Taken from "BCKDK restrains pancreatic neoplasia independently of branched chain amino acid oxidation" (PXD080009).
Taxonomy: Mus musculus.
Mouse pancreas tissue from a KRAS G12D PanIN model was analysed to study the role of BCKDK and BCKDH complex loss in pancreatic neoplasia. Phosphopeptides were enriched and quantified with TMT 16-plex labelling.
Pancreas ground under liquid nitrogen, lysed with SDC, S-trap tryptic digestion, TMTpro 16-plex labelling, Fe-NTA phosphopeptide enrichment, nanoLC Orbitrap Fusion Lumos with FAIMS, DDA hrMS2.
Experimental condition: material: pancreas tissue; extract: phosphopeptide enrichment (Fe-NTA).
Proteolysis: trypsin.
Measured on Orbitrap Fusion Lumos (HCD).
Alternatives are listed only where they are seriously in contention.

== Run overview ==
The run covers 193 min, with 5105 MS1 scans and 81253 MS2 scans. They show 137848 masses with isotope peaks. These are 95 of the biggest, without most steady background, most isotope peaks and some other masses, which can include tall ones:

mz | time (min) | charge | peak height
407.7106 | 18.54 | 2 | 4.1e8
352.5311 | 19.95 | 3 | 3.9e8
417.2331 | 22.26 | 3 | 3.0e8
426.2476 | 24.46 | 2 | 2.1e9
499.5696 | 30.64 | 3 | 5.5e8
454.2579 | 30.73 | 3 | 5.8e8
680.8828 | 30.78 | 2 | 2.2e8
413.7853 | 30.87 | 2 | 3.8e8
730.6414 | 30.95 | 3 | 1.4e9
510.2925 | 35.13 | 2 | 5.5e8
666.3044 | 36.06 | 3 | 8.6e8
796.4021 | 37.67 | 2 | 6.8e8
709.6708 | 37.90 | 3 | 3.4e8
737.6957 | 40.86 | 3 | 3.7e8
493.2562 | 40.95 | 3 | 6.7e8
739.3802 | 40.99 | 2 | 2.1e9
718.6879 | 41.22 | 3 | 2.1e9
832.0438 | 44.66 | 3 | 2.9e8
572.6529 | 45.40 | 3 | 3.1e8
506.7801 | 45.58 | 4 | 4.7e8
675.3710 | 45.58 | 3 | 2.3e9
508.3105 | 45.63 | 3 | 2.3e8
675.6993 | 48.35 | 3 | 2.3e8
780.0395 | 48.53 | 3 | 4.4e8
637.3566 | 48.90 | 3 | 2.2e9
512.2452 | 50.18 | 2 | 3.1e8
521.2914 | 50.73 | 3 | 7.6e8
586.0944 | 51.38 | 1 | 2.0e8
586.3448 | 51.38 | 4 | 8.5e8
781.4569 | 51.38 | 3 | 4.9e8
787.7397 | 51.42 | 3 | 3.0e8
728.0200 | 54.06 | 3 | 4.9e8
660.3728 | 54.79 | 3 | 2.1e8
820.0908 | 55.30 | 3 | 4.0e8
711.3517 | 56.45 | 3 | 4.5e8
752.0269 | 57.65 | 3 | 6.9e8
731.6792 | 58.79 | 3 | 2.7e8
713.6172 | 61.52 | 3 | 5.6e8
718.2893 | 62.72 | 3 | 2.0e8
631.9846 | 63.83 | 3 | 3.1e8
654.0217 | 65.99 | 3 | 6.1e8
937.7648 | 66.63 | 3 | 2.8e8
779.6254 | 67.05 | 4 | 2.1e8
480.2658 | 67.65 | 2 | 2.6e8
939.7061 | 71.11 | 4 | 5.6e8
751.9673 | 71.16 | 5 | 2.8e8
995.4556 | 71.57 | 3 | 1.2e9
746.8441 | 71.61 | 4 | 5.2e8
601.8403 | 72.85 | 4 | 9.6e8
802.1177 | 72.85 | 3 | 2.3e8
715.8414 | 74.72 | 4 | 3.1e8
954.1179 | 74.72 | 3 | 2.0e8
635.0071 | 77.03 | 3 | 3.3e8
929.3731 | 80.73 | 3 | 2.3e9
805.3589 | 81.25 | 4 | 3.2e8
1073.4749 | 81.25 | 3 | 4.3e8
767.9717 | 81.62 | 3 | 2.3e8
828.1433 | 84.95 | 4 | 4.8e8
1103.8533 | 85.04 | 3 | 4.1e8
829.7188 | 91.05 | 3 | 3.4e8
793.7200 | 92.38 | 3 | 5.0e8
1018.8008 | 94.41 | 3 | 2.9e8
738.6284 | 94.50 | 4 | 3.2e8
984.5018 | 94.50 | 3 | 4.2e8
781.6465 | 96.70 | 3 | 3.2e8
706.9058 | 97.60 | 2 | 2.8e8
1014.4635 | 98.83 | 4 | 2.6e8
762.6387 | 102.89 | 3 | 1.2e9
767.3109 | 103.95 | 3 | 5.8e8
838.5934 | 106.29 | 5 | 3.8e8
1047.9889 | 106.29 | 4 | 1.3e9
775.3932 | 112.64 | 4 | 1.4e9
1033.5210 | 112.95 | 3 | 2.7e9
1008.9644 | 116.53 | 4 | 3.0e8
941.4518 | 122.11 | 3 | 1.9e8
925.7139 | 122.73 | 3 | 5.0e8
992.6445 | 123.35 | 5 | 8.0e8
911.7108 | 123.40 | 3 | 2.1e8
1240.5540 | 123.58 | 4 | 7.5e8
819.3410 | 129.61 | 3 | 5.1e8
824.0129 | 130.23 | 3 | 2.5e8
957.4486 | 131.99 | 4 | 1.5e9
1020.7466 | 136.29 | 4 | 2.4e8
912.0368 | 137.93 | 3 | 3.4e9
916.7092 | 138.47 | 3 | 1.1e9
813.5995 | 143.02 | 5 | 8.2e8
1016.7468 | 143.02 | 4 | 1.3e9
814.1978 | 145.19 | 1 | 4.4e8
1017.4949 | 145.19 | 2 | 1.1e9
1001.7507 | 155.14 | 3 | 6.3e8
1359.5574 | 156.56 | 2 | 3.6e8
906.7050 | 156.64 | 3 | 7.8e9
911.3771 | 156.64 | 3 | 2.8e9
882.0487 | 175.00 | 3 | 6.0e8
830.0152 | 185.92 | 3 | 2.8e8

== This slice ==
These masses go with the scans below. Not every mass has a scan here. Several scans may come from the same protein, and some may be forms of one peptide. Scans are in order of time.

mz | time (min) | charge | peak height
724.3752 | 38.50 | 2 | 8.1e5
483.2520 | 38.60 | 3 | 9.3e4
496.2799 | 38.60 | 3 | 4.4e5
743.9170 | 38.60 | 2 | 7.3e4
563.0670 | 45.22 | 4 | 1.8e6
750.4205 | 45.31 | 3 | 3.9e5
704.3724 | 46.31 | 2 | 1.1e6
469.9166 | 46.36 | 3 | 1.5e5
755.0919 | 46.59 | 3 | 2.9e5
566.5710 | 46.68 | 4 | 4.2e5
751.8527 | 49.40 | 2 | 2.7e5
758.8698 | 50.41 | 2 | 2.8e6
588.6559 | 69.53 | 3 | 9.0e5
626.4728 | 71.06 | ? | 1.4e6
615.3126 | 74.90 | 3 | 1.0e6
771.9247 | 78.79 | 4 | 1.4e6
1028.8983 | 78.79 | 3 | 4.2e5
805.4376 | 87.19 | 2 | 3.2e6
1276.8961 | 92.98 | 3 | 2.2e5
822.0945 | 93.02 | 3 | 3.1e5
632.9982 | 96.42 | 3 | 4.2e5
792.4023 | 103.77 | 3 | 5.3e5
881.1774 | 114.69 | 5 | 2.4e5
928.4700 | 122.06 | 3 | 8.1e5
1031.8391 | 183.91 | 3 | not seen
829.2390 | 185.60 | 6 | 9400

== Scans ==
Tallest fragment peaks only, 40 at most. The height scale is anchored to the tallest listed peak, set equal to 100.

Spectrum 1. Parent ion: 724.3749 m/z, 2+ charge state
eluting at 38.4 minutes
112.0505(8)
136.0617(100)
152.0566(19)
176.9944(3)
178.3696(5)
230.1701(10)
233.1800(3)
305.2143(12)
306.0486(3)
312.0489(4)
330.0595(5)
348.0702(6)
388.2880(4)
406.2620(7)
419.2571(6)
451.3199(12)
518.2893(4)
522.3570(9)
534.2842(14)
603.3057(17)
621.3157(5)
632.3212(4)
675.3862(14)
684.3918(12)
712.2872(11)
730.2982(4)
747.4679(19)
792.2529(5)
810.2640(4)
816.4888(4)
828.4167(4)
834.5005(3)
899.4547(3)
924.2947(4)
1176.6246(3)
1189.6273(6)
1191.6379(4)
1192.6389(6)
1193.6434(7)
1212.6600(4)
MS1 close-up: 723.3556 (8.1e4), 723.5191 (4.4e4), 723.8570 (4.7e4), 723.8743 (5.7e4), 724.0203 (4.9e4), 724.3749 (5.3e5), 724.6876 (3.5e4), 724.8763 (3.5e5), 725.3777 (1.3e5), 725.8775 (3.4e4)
Marked peaks: {"305.21": "tag ion", "419.26": "b1", "451.32": "y1", "522.36": "y2", "534.28": "b2", "603.31": "b3-H3PO4", "675.39": "precursor-H3PO4^2", "747.47": "y4", "816.49": "y5-H3PO4", "828.42": "b5-H3PO4", "899.45": "b6-H3PO4"}
Proposed peptides:
* [TMTpro]-NDS[Phospho]PQAK[TMTpro] [0.99]

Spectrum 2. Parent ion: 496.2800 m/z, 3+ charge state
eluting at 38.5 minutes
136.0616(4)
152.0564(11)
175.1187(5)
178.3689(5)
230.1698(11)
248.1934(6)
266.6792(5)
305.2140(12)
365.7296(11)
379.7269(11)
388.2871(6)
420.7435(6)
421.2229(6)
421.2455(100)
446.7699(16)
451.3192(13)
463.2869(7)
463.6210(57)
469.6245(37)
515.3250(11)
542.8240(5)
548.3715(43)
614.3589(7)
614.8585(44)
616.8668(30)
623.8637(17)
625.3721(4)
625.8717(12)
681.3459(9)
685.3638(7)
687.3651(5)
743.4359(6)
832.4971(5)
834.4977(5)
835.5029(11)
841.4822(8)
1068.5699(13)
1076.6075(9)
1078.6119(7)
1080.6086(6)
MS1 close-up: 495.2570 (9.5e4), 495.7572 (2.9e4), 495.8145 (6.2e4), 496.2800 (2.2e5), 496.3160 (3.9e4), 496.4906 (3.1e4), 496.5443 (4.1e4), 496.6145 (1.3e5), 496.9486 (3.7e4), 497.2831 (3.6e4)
Marked peaks: {"266.68": "b2^2", "305.21": "tag ion", "379.73": "b4^2", "421.25": "b5-H3PO4^2", "451.32": "y1", "463.62": "precursor-H3PO4^3", "515.33": "b2-NH3", "548.37": "y2", "841.48": "b5-H3PO4"}
Proposed peptides:
* [TMTpro]-ARPET[Phospho]PK[TMTpro] [0.99]

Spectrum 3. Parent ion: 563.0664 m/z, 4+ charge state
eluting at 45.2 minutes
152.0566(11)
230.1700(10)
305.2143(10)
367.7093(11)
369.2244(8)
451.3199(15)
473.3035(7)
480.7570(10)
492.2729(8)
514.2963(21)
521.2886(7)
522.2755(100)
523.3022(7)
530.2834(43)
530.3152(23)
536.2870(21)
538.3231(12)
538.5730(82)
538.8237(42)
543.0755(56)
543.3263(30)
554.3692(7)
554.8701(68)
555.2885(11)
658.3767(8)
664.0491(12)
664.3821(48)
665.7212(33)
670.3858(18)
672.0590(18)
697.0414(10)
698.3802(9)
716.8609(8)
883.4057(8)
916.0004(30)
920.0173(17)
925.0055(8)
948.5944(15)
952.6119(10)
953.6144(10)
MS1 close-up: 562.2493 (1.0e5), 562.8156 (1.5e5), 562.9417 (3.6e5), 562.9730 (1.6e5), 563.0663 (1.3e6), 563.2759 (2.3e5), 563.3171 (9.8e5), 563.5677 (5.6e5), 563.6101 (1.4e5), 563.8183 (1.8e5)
Marked peaks: {"305.21": "tag ion", "367.71": "b4^2", "451.32": "y1", "480.76": "b6^2", "521.29": "b2", "522.28": "b7-H3PO4^2", "538.57": "precursor-H3PO4^4", "538.82": "precursor-H3PO4^4 M+1", "554.87": "y4^2"}
Proposed peptides:
* [TMTpro]-SEGRPET[Phospho]PK[TMTpro]QK[TMTpro] [0.99]

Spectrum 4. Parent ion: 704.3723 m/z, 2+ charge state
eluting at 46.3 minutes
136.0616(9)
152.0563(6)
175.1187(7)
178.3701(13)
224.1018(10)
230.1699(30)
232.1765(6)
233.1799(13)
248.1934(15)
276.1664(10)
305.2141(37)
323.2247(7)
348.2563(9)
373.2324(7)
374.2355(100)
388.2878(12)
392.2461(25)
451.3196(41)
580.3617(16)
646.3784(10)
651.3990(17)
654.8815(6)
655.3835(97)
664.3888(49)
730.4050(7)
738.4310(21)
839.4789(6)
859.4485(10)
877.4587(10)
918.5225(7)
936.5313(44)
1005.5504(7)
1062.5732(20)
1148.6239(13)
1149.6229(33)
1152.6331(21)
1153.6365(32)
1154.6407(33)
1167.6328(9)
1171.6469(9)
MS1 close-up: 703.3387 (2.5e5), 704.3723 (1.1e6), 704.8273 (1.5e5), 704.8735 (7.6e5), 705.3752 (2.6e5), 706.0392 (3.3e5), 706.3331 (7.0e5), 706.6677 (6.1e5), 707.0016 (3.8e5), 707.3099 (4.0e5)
Marked peaks: {"305.21": "tag ion", "451.32": "y1", "580.36": "y2", "651.40": "y3", "655.38": "precursor-H3PO4^2", "730.41": "b5-H3PO4", "738.43": "y4", "839.48": "y5", "859.45": "b6-H3PO4", "918.52": "y6-H2O", "936.53": "y6"}
Proposed peptides:
* [TMTpro]-S[Phospho]PTSAEK[TMTpro] [0.99]

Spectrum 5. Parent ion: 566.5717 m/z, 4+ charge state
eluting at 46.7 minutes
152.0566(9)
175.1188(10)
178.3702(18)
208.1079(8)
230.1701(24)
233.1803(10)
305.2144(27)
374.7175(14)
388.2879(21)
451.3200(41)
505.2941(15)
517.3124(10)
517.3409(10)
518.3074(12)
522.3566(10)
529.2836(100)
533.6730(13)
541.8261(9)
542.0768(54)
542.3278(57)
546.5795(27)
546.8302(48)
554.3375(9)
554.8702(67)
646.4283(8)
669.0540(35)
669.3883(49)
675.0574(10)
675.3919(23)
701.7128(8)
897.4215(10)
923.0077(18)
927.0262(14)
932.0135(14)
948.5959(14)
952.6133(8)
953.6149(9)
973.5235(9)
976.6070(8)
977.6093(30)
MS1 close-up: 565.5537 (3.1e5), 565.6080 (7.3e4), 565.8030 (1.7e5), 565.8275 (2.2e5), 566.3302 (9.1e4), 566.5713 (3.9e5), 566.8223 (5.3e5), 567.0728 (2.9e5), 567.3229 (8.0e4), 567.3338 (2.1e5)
Marked peaks: {"305.21": "tag ion", "374.72": "b4^2", "451.32": "y1", "505.29": "b2", "529.28": "b7-H3PO4^2", "542.08": "precursor-H3PO4^4", "542.33": "precursor-H3PO4^4 M+1", "554.87": "y4^2"}
Proposed peptides:
* [TMTpro]-AESRPET[Phospho]PK[TMTpro]QK[TMTpro] [0.90]

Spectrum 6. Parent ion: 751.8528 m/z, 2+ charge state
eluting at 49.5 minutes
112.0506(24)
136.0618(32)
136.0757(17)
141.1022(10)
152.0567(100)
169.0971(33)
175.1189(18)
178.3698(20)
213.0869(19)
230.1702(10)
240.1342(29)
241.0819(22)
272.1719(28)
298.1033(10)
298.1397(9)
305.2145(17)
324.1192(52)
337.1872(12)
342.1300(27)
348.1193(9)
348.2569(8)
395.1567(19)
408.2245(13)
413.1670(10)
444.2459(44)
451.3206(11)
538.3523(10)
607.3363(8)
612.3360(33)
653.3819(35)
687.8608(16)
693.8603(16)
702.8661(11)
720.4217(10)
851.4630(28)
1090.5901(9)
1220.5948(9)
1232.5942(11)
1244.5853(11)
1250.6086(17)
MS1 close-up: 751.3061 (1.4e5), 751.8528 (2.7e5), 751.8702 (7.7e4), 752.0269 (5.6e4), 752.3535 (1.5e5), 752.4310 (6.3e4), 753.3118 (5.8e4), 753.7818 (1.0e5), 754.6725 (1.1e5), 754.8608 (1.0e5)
Marked peaks: {"175.12": "y1", "272.17": "y2", "305.21": "tag ion", "607.34": "b3", "702.87": "precursor-H3PO4^2", "720.42": "b4"}
Proposed peptides:
* [TMTpro]-SQSLPC[Carbamidomethyl]SS[Phospho]PR [0.55]
* [TMTpro]-SQSLPC[Carbamidomethyl]S[Phospho]SPR [0.15]

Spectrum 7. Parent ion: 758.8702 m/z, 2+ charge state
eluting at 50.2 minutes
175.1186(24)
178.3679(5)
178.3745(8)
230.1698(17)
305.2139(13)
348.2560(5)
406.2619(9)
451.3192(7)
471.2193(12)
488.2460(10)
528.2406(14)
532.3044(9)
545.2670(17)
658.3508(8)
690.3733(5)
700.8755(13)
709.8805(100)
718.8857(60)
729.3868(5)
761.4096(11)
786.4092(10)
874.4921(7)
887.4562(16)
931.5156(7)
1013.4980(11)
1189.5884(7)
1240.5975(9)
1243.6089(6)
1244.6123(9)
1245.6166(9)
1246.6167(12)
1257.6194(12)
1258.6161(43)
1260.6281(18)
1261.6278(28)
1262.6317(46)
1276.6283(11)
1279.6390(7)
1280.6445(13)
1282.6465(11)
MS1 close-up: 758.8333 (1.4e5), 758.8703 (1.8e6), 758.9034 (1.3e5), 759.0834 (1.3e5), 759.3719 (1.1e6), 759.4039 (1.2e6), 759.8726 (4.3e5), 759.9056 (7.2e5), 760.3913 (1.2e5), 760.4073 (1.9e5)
Marked peaks: {"175.12": "y1", "305.21": "tag ion", "406.26": "b1", "471.22": "y4-NH3", "488.25": "y4", "528.24": "y5-NH3", "532.30": "b3-H3PO4", "545.27": "y5", "658.35": "y6", "690.37": "b5-H3PO4", "709.88": "precursor-H3PO4^2", "729.39": "y7", "761.41": "b6-H3PO4", "786.41": "y8", "874.49": "b7-H3PO4", "887.46": "y9", "931.52": "b8-H3PO4", "1013.50": "y11-H3PO4"}
Proposed peptides:
* [TMTpro]-TGS[Phospho]TGALGPSER [0.98]

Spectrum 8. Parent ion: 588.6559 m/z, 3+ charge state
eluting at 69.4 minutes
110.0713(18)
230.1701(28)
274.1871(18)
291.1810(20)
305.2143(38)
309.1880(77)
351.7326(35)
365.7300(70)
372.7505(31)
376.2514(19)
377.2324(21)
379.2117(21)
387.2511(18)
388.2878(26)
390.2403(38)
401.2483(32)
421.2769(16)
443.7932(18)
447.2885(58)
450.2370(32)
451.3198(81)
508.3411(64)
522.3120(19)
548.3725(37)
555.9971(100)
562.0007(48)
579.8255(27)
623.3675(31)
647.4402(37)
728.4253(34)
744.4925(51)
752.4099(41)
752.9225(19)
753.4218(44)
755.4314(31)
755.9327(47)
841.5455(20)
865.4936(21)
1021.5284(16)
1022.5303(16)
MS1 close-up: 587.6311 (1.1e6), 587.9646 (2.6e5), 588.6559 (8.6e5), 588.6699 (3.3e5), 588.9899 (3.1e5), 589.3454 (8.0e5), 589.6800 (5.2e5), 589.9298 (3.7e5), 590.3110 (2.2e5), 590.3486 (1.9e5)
Marked peaks: {"305.21": "tag ion", "309.19": "b3-H3PO4^2", "365.73": "b4-H3PO4^2", "401.25": "b5-H3PO4^2", "450.24": "b5^2", "451.32": "y1", "508.34": "y2", "522.31": "b7-H3PO4^2", "556.00": "precursor-H3PO4^3", "579.83": "b8-H3PO4^2", "623.37": "y3", "752.41": "y4", "865.49": "y5"}
Proposed peptides:
* [TMTpro]-RSS[Phospho]LAIEDGK[TMTpro] [0.80]
* [TMTpro]-RS[Phospho]SLAIEDGK[TMTpro] [0.15]

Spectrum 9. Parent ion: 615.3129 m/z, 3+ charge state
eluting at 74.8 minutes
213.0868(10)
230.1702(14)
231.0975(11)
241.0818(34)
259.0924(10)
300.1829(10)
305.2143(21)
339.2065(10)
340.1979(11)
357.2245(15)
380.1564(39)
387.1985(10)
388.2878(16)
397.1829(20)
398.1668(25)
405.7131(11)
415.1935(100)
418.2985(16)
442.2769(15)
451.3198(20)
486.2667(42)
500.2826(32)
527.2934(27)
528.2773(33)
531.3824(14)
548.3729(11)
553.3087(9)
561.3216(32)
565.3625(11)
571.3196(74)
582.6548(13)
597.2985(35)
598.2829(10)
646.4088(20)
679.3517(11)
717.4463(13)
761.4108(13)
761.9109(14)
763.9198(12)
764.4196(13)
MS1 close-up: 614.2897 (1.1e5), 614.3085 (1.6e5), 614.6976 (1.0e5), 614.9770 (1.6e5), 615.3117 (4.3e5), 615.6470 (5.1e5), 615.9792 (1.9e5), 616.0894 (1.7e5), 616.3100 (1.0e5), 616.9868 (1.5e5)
Marked peaks: {"305.21": "tag ion", "398.17": "b3^2", "405.71": "b4-H3PO4^2", "451.32": "y1", "582.65": "precursor-H3PO4^3"}
Proposed peptides:
* [TMTpro]-RS[Phospho]S[Phospho]LAIEDGK[TMTpro] [0.50]
* [TMTpro]-ISDPLTSSPGRS[Phospho]SR [0.05]

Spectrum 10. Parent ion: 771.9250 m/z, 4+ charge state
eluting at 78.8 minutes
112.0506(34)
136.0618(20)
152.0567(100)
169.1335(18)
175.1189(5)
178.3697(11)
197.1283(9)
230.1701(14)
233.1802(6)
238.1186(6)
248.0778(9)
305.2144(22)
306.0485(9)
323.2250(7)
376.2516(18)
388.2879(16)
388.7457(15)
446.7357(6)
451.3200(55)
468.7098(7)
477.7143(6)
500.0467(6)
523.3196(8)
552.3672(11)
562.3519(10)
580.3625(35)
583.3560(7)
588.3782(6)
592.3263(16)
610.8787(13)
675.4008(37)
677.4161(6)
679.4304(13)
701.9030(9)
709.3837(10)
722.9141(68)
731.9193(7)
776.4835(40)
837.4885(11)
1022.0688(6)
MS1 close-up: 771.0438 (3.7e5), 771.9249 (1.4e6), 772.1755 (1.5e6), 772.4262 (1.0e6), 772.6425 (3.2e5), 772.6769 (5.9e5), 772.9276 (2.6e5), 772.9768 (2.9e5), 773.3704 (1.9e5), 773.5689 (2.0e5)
Marked peaks: {"305.21": "tag ion", "376.25": "b1", "388.75": "y4^2", "451.32": "y1", "562.35": "y2-H2O", "580.36": "y2", "592.33": "b3", "610.88": "b6^2", "675.40": "b7^2", "679.43": "y3", "776.48": "y4", "837.49": "b10^2", "1022.07": "b14-H3PO4^2"}
Proposed peptides:
* [TMTpro]-ASEPVK[TMTpro]EPVQTAQS[Phospho]PAPVEK[TMTpro] [0.90]
* [TMTpro]-ASEPVK[TMTpro]EPVQT[Phospho]AQSPAPVEK[TMTpro] [0.10]

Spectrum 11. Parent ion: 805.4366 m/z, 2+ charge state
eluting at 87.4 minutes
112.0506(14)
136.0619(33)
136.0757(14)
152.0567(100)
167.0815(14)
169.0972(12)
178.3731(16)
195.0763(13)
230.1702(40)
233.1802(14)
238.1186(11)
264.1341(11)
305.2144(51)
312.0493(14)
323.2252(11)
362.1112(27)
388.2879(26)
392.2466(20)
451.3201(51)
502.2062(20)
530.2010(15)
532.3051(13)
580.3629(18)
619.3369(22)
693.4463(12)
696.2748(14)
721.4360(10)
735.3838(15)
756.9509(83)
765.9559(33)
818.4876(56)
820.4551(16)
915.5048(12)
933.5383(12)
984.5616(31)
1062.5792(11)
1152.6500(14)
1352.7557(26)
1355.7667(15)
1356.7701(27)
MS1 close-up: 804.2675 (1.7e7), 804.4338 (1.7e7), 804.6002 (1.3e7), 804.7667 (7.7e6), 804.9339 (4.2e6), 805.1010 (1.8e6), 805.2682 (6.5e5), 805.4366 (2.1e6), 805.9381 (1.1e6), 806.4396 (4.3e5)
Marked peaks: {"305.21": "tag ion", "392.25": "b1", "451.32": "y1", "532.31": "b3-H3PO4", "580.36": "y2", "619.34": "b4-H3PO4", "693.45": "y3"}
Proposed peptides:
* [TMTpro]-SAS[Phospho]SSLLEK[TMTpro] [0.70]
* [TMTpro]-SASS[Phospho]SLLEK[TMTpro] [0.15]
* [TMTpro]-SASSS[Phospho]LLEK[TMTpro] [0.05]

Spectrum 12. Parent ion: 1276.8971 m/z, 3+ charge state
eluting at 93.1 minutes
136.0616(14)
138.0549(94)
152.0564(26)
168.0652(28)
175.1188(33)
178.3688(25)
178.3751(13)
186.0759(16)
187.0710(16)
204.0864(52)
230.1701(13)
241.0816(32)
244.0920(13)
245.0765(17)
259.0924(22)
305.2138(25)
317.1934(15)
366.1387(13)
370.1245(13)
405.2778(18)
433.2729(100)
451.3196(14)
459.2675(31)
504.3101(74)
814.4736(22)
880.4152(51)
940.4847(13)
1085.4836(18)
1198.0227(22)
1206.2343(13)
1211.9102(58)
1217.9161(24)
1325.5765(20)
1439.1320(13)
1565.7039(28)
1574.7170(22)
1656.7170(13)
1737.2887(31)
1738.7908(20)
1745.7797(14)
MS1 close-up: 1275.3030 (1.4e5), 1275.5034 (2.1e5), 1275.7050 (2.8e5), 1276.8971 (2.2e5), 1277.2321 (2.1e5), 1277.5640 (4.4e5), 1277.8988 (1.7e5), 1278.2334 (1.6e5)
Marked peaks: {"175.12": "y1", "305.21": "tag ion", "317.19": "y3", "405.28": "a1", "433.27": "b1", "459.27": "y5", "504.31": "b2", "814.47": "b6", "880.42": "y8", "1198.02": "y22-H3PO4^2"}
Proposed peptides:
* [TMTpro]-QAPGVGAVGGAS[Phospho]PEREEVGAGYNS[Phospho]EDEYEAAAAR [0.85]
* [TMTpro]-QAPGVGAVGGAS[Phospho]PEREEVGAGY[Phospho]NSEDEYEAAAAR [0.05]

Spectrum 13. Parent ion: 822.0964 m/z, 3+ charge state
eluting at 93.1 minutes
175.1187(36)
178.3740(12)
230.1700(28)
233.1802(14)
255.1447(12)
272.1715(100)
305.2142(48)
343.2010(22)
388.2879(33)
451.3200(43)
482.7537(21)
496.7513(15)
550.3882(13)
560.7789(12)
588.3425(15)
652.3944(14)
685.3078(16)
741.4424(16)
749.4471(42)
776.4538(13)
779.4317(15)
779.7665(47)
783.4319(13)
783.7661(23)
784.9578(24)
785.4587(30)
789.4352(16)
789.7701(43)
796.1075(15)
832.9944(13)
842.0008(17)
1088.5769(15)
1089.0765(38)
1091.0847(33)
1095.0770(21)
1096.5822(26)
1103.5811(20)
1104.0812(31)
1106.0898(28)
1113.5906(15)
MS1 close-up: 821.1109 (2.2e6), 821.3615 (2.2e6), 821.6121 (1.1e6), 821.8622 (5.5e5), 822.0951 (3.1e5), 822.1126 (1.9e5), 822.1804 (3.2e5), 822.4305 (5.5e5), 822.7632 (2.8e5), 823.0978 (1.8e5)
Marked peaks: {"175.12": "y1", "255.14": "y2-NH3", "272.17": "y2", "305.21": "tag ion", "343.20": "b4-NH3^2", "588.34": "b3-NH3", "685.31": "y6-H3PO4", "741.44": "b11^2", "776.45": "b12-NH3^2", "784.96": "b12^2", "785.46": "b12^2 M+1", "789.44": "precursor-H3PO4^3", "789.77": "precursor-H3PO4^3 M+1", "832.99": "b13-NH3^2", "1096.58": "b18-H3PO4^2"}
Proposed peptides:
* [TMTpro]-GSRPPLILQSQSLPC[Carbamidomethyl]SS[Phospho]PR [0.80]
* [TMTpro]-GSRPPLILQSQSLPC[Carbamidomethyl]S[Phospho]SPR [0.10]

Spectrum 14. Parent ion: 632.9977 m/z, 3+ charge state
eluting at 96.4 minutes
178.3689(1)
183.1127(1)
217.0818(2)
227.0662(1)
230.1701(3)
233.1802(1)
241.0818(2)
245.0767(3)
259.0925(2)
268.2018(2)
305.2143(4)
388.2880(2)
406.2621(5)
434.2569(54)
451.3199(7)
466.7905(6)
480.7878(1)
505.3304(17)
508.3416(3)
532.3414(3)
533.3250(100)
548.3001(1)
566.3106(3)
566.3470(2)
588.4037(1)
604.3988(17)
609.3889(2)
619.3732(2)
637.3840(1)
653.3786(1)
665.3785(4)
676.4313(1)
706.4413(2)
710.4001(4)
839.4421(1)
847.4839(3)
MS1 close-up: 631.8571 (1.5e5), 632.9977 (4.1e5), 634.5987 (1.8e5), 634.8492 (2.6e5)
Marked peaks: {"305.21": "tag ion", "451.32": "y1", "548.30": "b3-H2O", "566.31": "b3", "566.35": "y2", "637.38": "a4", "653.38": "y3", "665.38": "b4", "710.40": "y4", "839.44": "y5", "847.48": "b6-H3PO4"}
Proposed peptides:
* [TMTpro]-SSSVLS[Phospho]LEGSDK[TMTpro] [0.90]

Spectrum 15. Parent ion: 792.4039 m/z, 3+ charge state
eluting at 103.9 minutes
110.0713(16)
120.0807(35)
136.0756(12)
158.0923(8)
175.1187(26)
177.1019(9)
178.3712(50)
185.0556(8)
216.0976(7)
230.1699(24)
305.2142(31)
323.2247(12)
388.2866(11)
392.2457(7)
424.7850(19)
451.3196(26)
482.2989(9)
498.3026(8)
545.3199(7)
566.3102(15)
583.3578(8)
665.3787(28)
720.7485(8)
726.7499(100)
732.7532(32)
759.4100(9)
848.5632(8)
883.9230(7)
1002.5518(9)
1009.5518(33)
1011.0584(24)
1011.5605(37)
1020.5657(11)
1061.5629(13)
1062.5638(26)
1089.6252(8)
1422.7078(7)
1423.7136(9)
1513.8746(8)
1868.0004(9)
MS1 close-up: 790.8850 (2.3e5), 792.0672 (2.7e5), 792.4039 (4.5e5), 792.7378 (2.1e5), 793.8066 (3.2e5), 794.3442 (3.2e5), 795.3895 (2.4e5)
Marked peaks: {"158.09": "y1-NH3", "175.12": "y1", "305.21": "tag ion", "392.25": "b1", "424.79": "y5^2", "482.30": "y6^2", "545.32": "y8-H3PO4^2", "566.31": "b3", "665.38": "b4", "759.41": "precursor-H3PO4^3", "848.56": "y5"}
Proposed peptides:
* [TMTpro]-SSSVLS[Phospho]LEGS[Phospho]DK[TMTpro]GLAR as its M+1 isotope [0.90]

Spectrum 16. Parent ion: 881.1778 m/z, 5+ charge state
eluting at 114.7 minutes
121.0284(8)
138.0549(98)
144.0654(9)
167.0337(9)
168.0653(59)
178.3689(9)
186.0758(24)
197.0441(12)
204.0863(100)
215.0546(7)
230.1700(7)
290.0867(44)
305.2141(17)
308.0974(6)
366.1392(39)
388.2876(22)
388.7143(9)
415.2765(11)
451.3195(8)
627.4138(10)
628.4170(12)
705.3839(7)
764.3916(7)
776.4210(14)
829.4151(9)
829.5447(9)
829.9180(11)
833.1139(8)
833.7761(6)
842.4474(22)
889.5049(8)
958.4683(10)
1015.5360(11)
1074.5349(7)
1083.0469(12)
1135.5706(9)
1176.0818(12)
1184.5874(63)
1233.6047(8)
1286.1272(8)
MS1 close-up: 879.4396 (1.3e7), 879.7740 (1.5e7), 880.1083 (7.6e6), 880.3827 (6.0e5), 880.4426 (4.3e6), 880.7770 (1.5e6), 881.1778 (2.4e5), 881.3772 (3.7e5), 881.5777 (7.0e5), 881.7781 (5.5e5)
Marked peaks: {"138.05": "HexNAc fragment oxonium", "144.07": "HexNAc fragment oxonium", "168.07": "HexNAc-2H2O oxonium", "186.08": "HexNAc-H2O oxonium", "204.09": "HexNAc oxonium", "290.09": "NeuGc-H2O oxonium", "305.21": "tag ion", "308.10": "NeuGc oxonium", "366.14": "HexHexNAc oxonium", "705.38": "b5", "776.42": "b6", "889.50": "b7", "1083.05": "Y0^2", "1135.57": "b9", "1184.59": "Y1^2", "1286.13": "Y2^2"}
Proposed peptides:
* [TMTpro]-GTAGNALMDGASQLVGEN[Glycan:HexNAc4Hex5NeuGc2]R [0.90]

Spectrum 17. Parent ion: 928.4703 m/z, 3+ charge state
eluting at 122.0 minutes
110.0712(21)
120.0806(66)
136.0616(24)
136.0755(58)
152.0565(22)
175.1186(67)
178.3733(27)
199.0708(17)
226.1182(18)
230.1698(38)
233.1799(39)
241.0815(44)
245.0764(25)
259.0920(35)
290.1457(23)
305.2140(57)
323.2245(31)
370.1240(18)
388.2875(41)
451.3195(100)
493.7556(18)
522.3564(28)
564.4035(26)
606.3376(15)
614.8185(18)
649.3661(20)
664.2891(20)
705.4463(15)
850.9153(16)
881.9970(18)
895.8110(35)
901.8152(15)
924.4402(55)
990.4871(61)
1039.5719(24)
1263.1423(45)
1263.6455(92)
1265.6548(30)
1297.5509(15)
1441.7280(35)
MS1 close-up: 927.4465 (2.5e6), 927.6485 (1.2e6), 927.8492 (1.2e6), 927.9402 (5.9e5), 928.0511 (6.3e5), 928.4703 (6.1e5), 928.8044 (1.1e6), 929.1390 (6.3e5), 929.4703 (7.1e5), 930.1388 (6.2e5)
Marked peaks: {"120.08": "immonium F", "175.12": "y1", "290.15": "y2", "305.21": "tag ion", "664.29": "y6", "895.81": "precursor-H3PO4^3", "924.44": "y8", "1297.55": "y11"}
Proposed peptides:
* [Acetyl]-GS[Phospho]K[TMTpro]ELLK[TMTpro]EEDFLGSTEDR [0.90]

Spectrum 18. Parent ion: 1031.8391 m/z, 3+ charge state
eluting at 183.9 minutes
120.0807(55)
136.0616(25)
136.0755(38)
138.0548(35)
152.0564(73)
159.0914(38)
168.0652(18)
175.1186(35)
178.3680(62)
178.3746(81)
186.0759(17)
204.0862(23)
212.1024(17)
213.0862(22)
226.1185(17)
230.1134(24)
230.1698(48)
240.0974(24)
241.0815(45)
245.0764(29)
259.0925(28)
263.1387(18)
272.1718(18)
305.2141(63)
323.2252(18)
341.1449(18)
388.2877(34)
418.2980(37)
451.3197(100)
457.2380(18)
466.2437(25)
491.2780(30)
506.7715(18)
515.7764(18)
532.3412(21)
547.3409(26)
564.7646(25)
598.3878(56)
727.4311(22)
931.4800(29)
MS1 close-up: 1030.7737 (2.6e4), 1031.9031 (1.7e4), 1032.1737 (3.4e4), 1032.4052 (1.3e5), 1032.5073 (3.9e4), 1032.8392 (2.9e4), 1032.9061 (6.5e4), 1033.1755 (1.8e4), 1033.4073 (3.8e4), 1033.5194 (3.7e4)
Marked peaks: -
Proposed peptides: no reliable match

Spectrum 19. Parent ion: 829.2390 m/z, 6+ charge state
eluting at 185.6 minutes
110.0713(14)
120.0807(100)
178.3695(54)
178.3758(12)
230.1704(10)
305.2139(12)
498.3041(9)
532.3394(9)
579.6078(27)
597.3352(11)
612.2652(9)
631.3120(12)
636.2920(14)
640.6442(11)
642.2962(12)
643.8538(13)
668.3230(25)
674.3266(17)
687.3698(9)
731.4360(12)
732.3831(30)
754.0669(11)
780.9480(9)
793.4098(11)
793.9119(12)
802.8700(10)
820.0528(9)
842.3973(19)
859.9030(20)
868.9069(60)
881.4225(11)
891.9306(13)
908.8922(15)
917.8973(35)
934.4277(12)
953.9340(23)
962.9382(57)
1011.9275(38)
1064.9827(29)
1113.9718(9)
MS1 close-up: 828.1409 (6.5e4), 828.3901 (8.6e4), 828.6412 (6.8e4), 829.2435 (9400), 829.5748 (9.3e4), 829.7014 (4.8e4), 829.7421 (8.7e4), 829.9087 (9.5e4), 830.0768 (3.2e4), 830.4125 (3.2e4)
Marked peaks: -
Proposed peptides: no reliable match

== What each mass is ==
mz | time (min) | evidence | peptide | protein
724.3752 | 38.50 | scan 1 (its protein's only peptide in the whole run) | [TMTpro]-NDS[Phospho]PQAK[TMTpro] | Zcchc9 (rests on one peptide)
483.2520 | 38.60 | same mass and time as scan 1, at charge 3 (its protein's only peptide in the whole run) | [TMTpro]-NDS[Phospho]PQAK[TMTpro] | Zcchc9 (rests on one peptide)
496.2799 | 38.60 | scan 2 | [TMTpro]-ARPET[Phospho]PK[TMTpro] | Nipbl
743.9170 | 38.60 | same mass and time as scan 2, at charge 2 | [TMTpro]-ARPET[Phospho]PK[TMTpro] | Nipbl
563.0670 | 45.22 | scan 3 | [TMTpro]-SEGRPET[Phospho]PK[TMTpro]QK[TMTpro] | Nipbl
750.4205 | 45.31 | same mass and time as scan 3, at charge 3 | [TMTpro]-SEGRPET[Phospho]PK[TMTpro]QK[TMTpro] | Nipbl
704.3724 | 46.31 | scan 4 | [TMTpro]-S[Phospho]PTSAEK[TMTpro] | Plekhg3
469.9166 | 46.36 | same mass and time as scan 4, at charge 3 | [TMTpro]-S[Phospho]PTSAEK[TMTpro] | Plekhg3
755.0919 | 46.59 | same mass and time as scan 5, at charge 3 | [TMTpro]-AESRPET[Phospho]PK[TMTpro]QK[TMTpro] | Nipbl
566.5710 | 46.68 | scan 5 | [TMTpro]-AESRPET[Phospho]PK[TMTpro]QK[TMTpro] | Nipbl
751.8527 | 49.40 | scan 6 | [TMTpro]-SQSLPC[Carbamidomethyl]SS[Phospho]PR (uncertain) | Nipbl, if the peptide is right
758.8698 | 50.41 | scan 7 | [TMTpro]-TGS[Phospho]TGALGPSER | Ppp1r12c
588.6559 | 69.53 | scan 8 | [TMTpro]-RSS[Phospho]LAIEDGK[TMTpro] (site uncertain) | Plekhg3
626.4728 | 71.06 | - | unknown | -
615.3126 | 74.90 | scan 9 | [TMTpro]-RS[Phospho]S[Phospho]LAIEDGK[TMTpro] (uncertain) | Plekhg3, if the peptide is right
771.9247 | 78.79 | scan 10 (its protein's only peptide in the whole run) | [TMTpro]-ASEPVK[TMTpro]EPVQTAQS[Phospho]PAPVEK[TMTpro] (site uncertain) | Scaf8 (rests on one peptide)
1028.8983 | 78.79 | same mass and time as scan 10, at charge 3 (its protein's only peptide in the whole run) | [TMTpro]-ASEPVK[TMTpro]EPVQTAQS[Phospho]PAPVEK[TMTpro] (site uncertain) | Scaf8 (rests on one peptide)
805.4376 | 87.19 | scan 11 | [TMTpro]-SAS[Phospho]SSLLEK[TMTpro] (site uncertain) | Ppp1r12c
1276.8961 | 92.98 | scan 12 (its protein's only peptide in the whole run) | [TMTpro]-QAPGVGAVGGAS[Phospho]PEREEVGAGYNS[Phospho]EDEYEAAAAR (site uncertain) | Otud5 (rests on one peptide)
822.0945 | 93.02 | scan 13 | [TMTpro]-GSRPPLILQSQSLPC[Carbamidomethyl]SS[Phospho]PR (site uncertain) | Nipbl
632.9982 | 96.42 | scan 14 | [TMTpro]-SSSVLS[Phospho]LEGSDK[TMTpro] | Plekhg3
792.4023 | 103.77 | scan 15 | [TMTpro]-SSSVLS[Phospho]LEGS[Phospho]DK[TMTpro]GLAR as its M+1 isotope | Plekhg3
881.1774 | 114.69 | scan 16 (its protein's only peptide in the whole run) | [TMTpro]-GTAGNALMDGASQLVGEN[Glycan:HexNAc4Hex5NeuGc2]R | Fgb (rests on one peptide)
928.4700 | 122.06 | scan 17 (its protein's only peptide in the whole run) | [Acetyl]-GS[Phospho]K[TMTpro]ELLK[TMTpro]EEDFLGSTEDR | Marco (rests on one peptide)
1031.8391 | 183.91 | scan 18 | unknown | -
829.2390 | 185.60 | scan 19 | unknown | -

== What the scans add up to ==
- Scans 2, 3, 5 and 13: 4 peptides of Nipped-B-like protein (Nipbl, Q6KCD5). These scans cover residues 290-308, 698-704 and 707-728 of its 2798 residues. Scan 6 may belong here too.
- Scans 4, 8, 14 and 15: 4 peptides of Pleckstrin homology domain-containing family G member 3 (Plekhg3, Q4VAC9). These scans cover residues 606-612, 735-744 and 757-772 of its 1341 residues. Scan 9 may belong here too.
- Scans 7 and 11: 2 peptides of Protein phosphatase 1 regulatory subunit 12C (Ppp1r12c, Q3UMT1). These scans cover residues 429-440 and 452-460 of its 782 residues.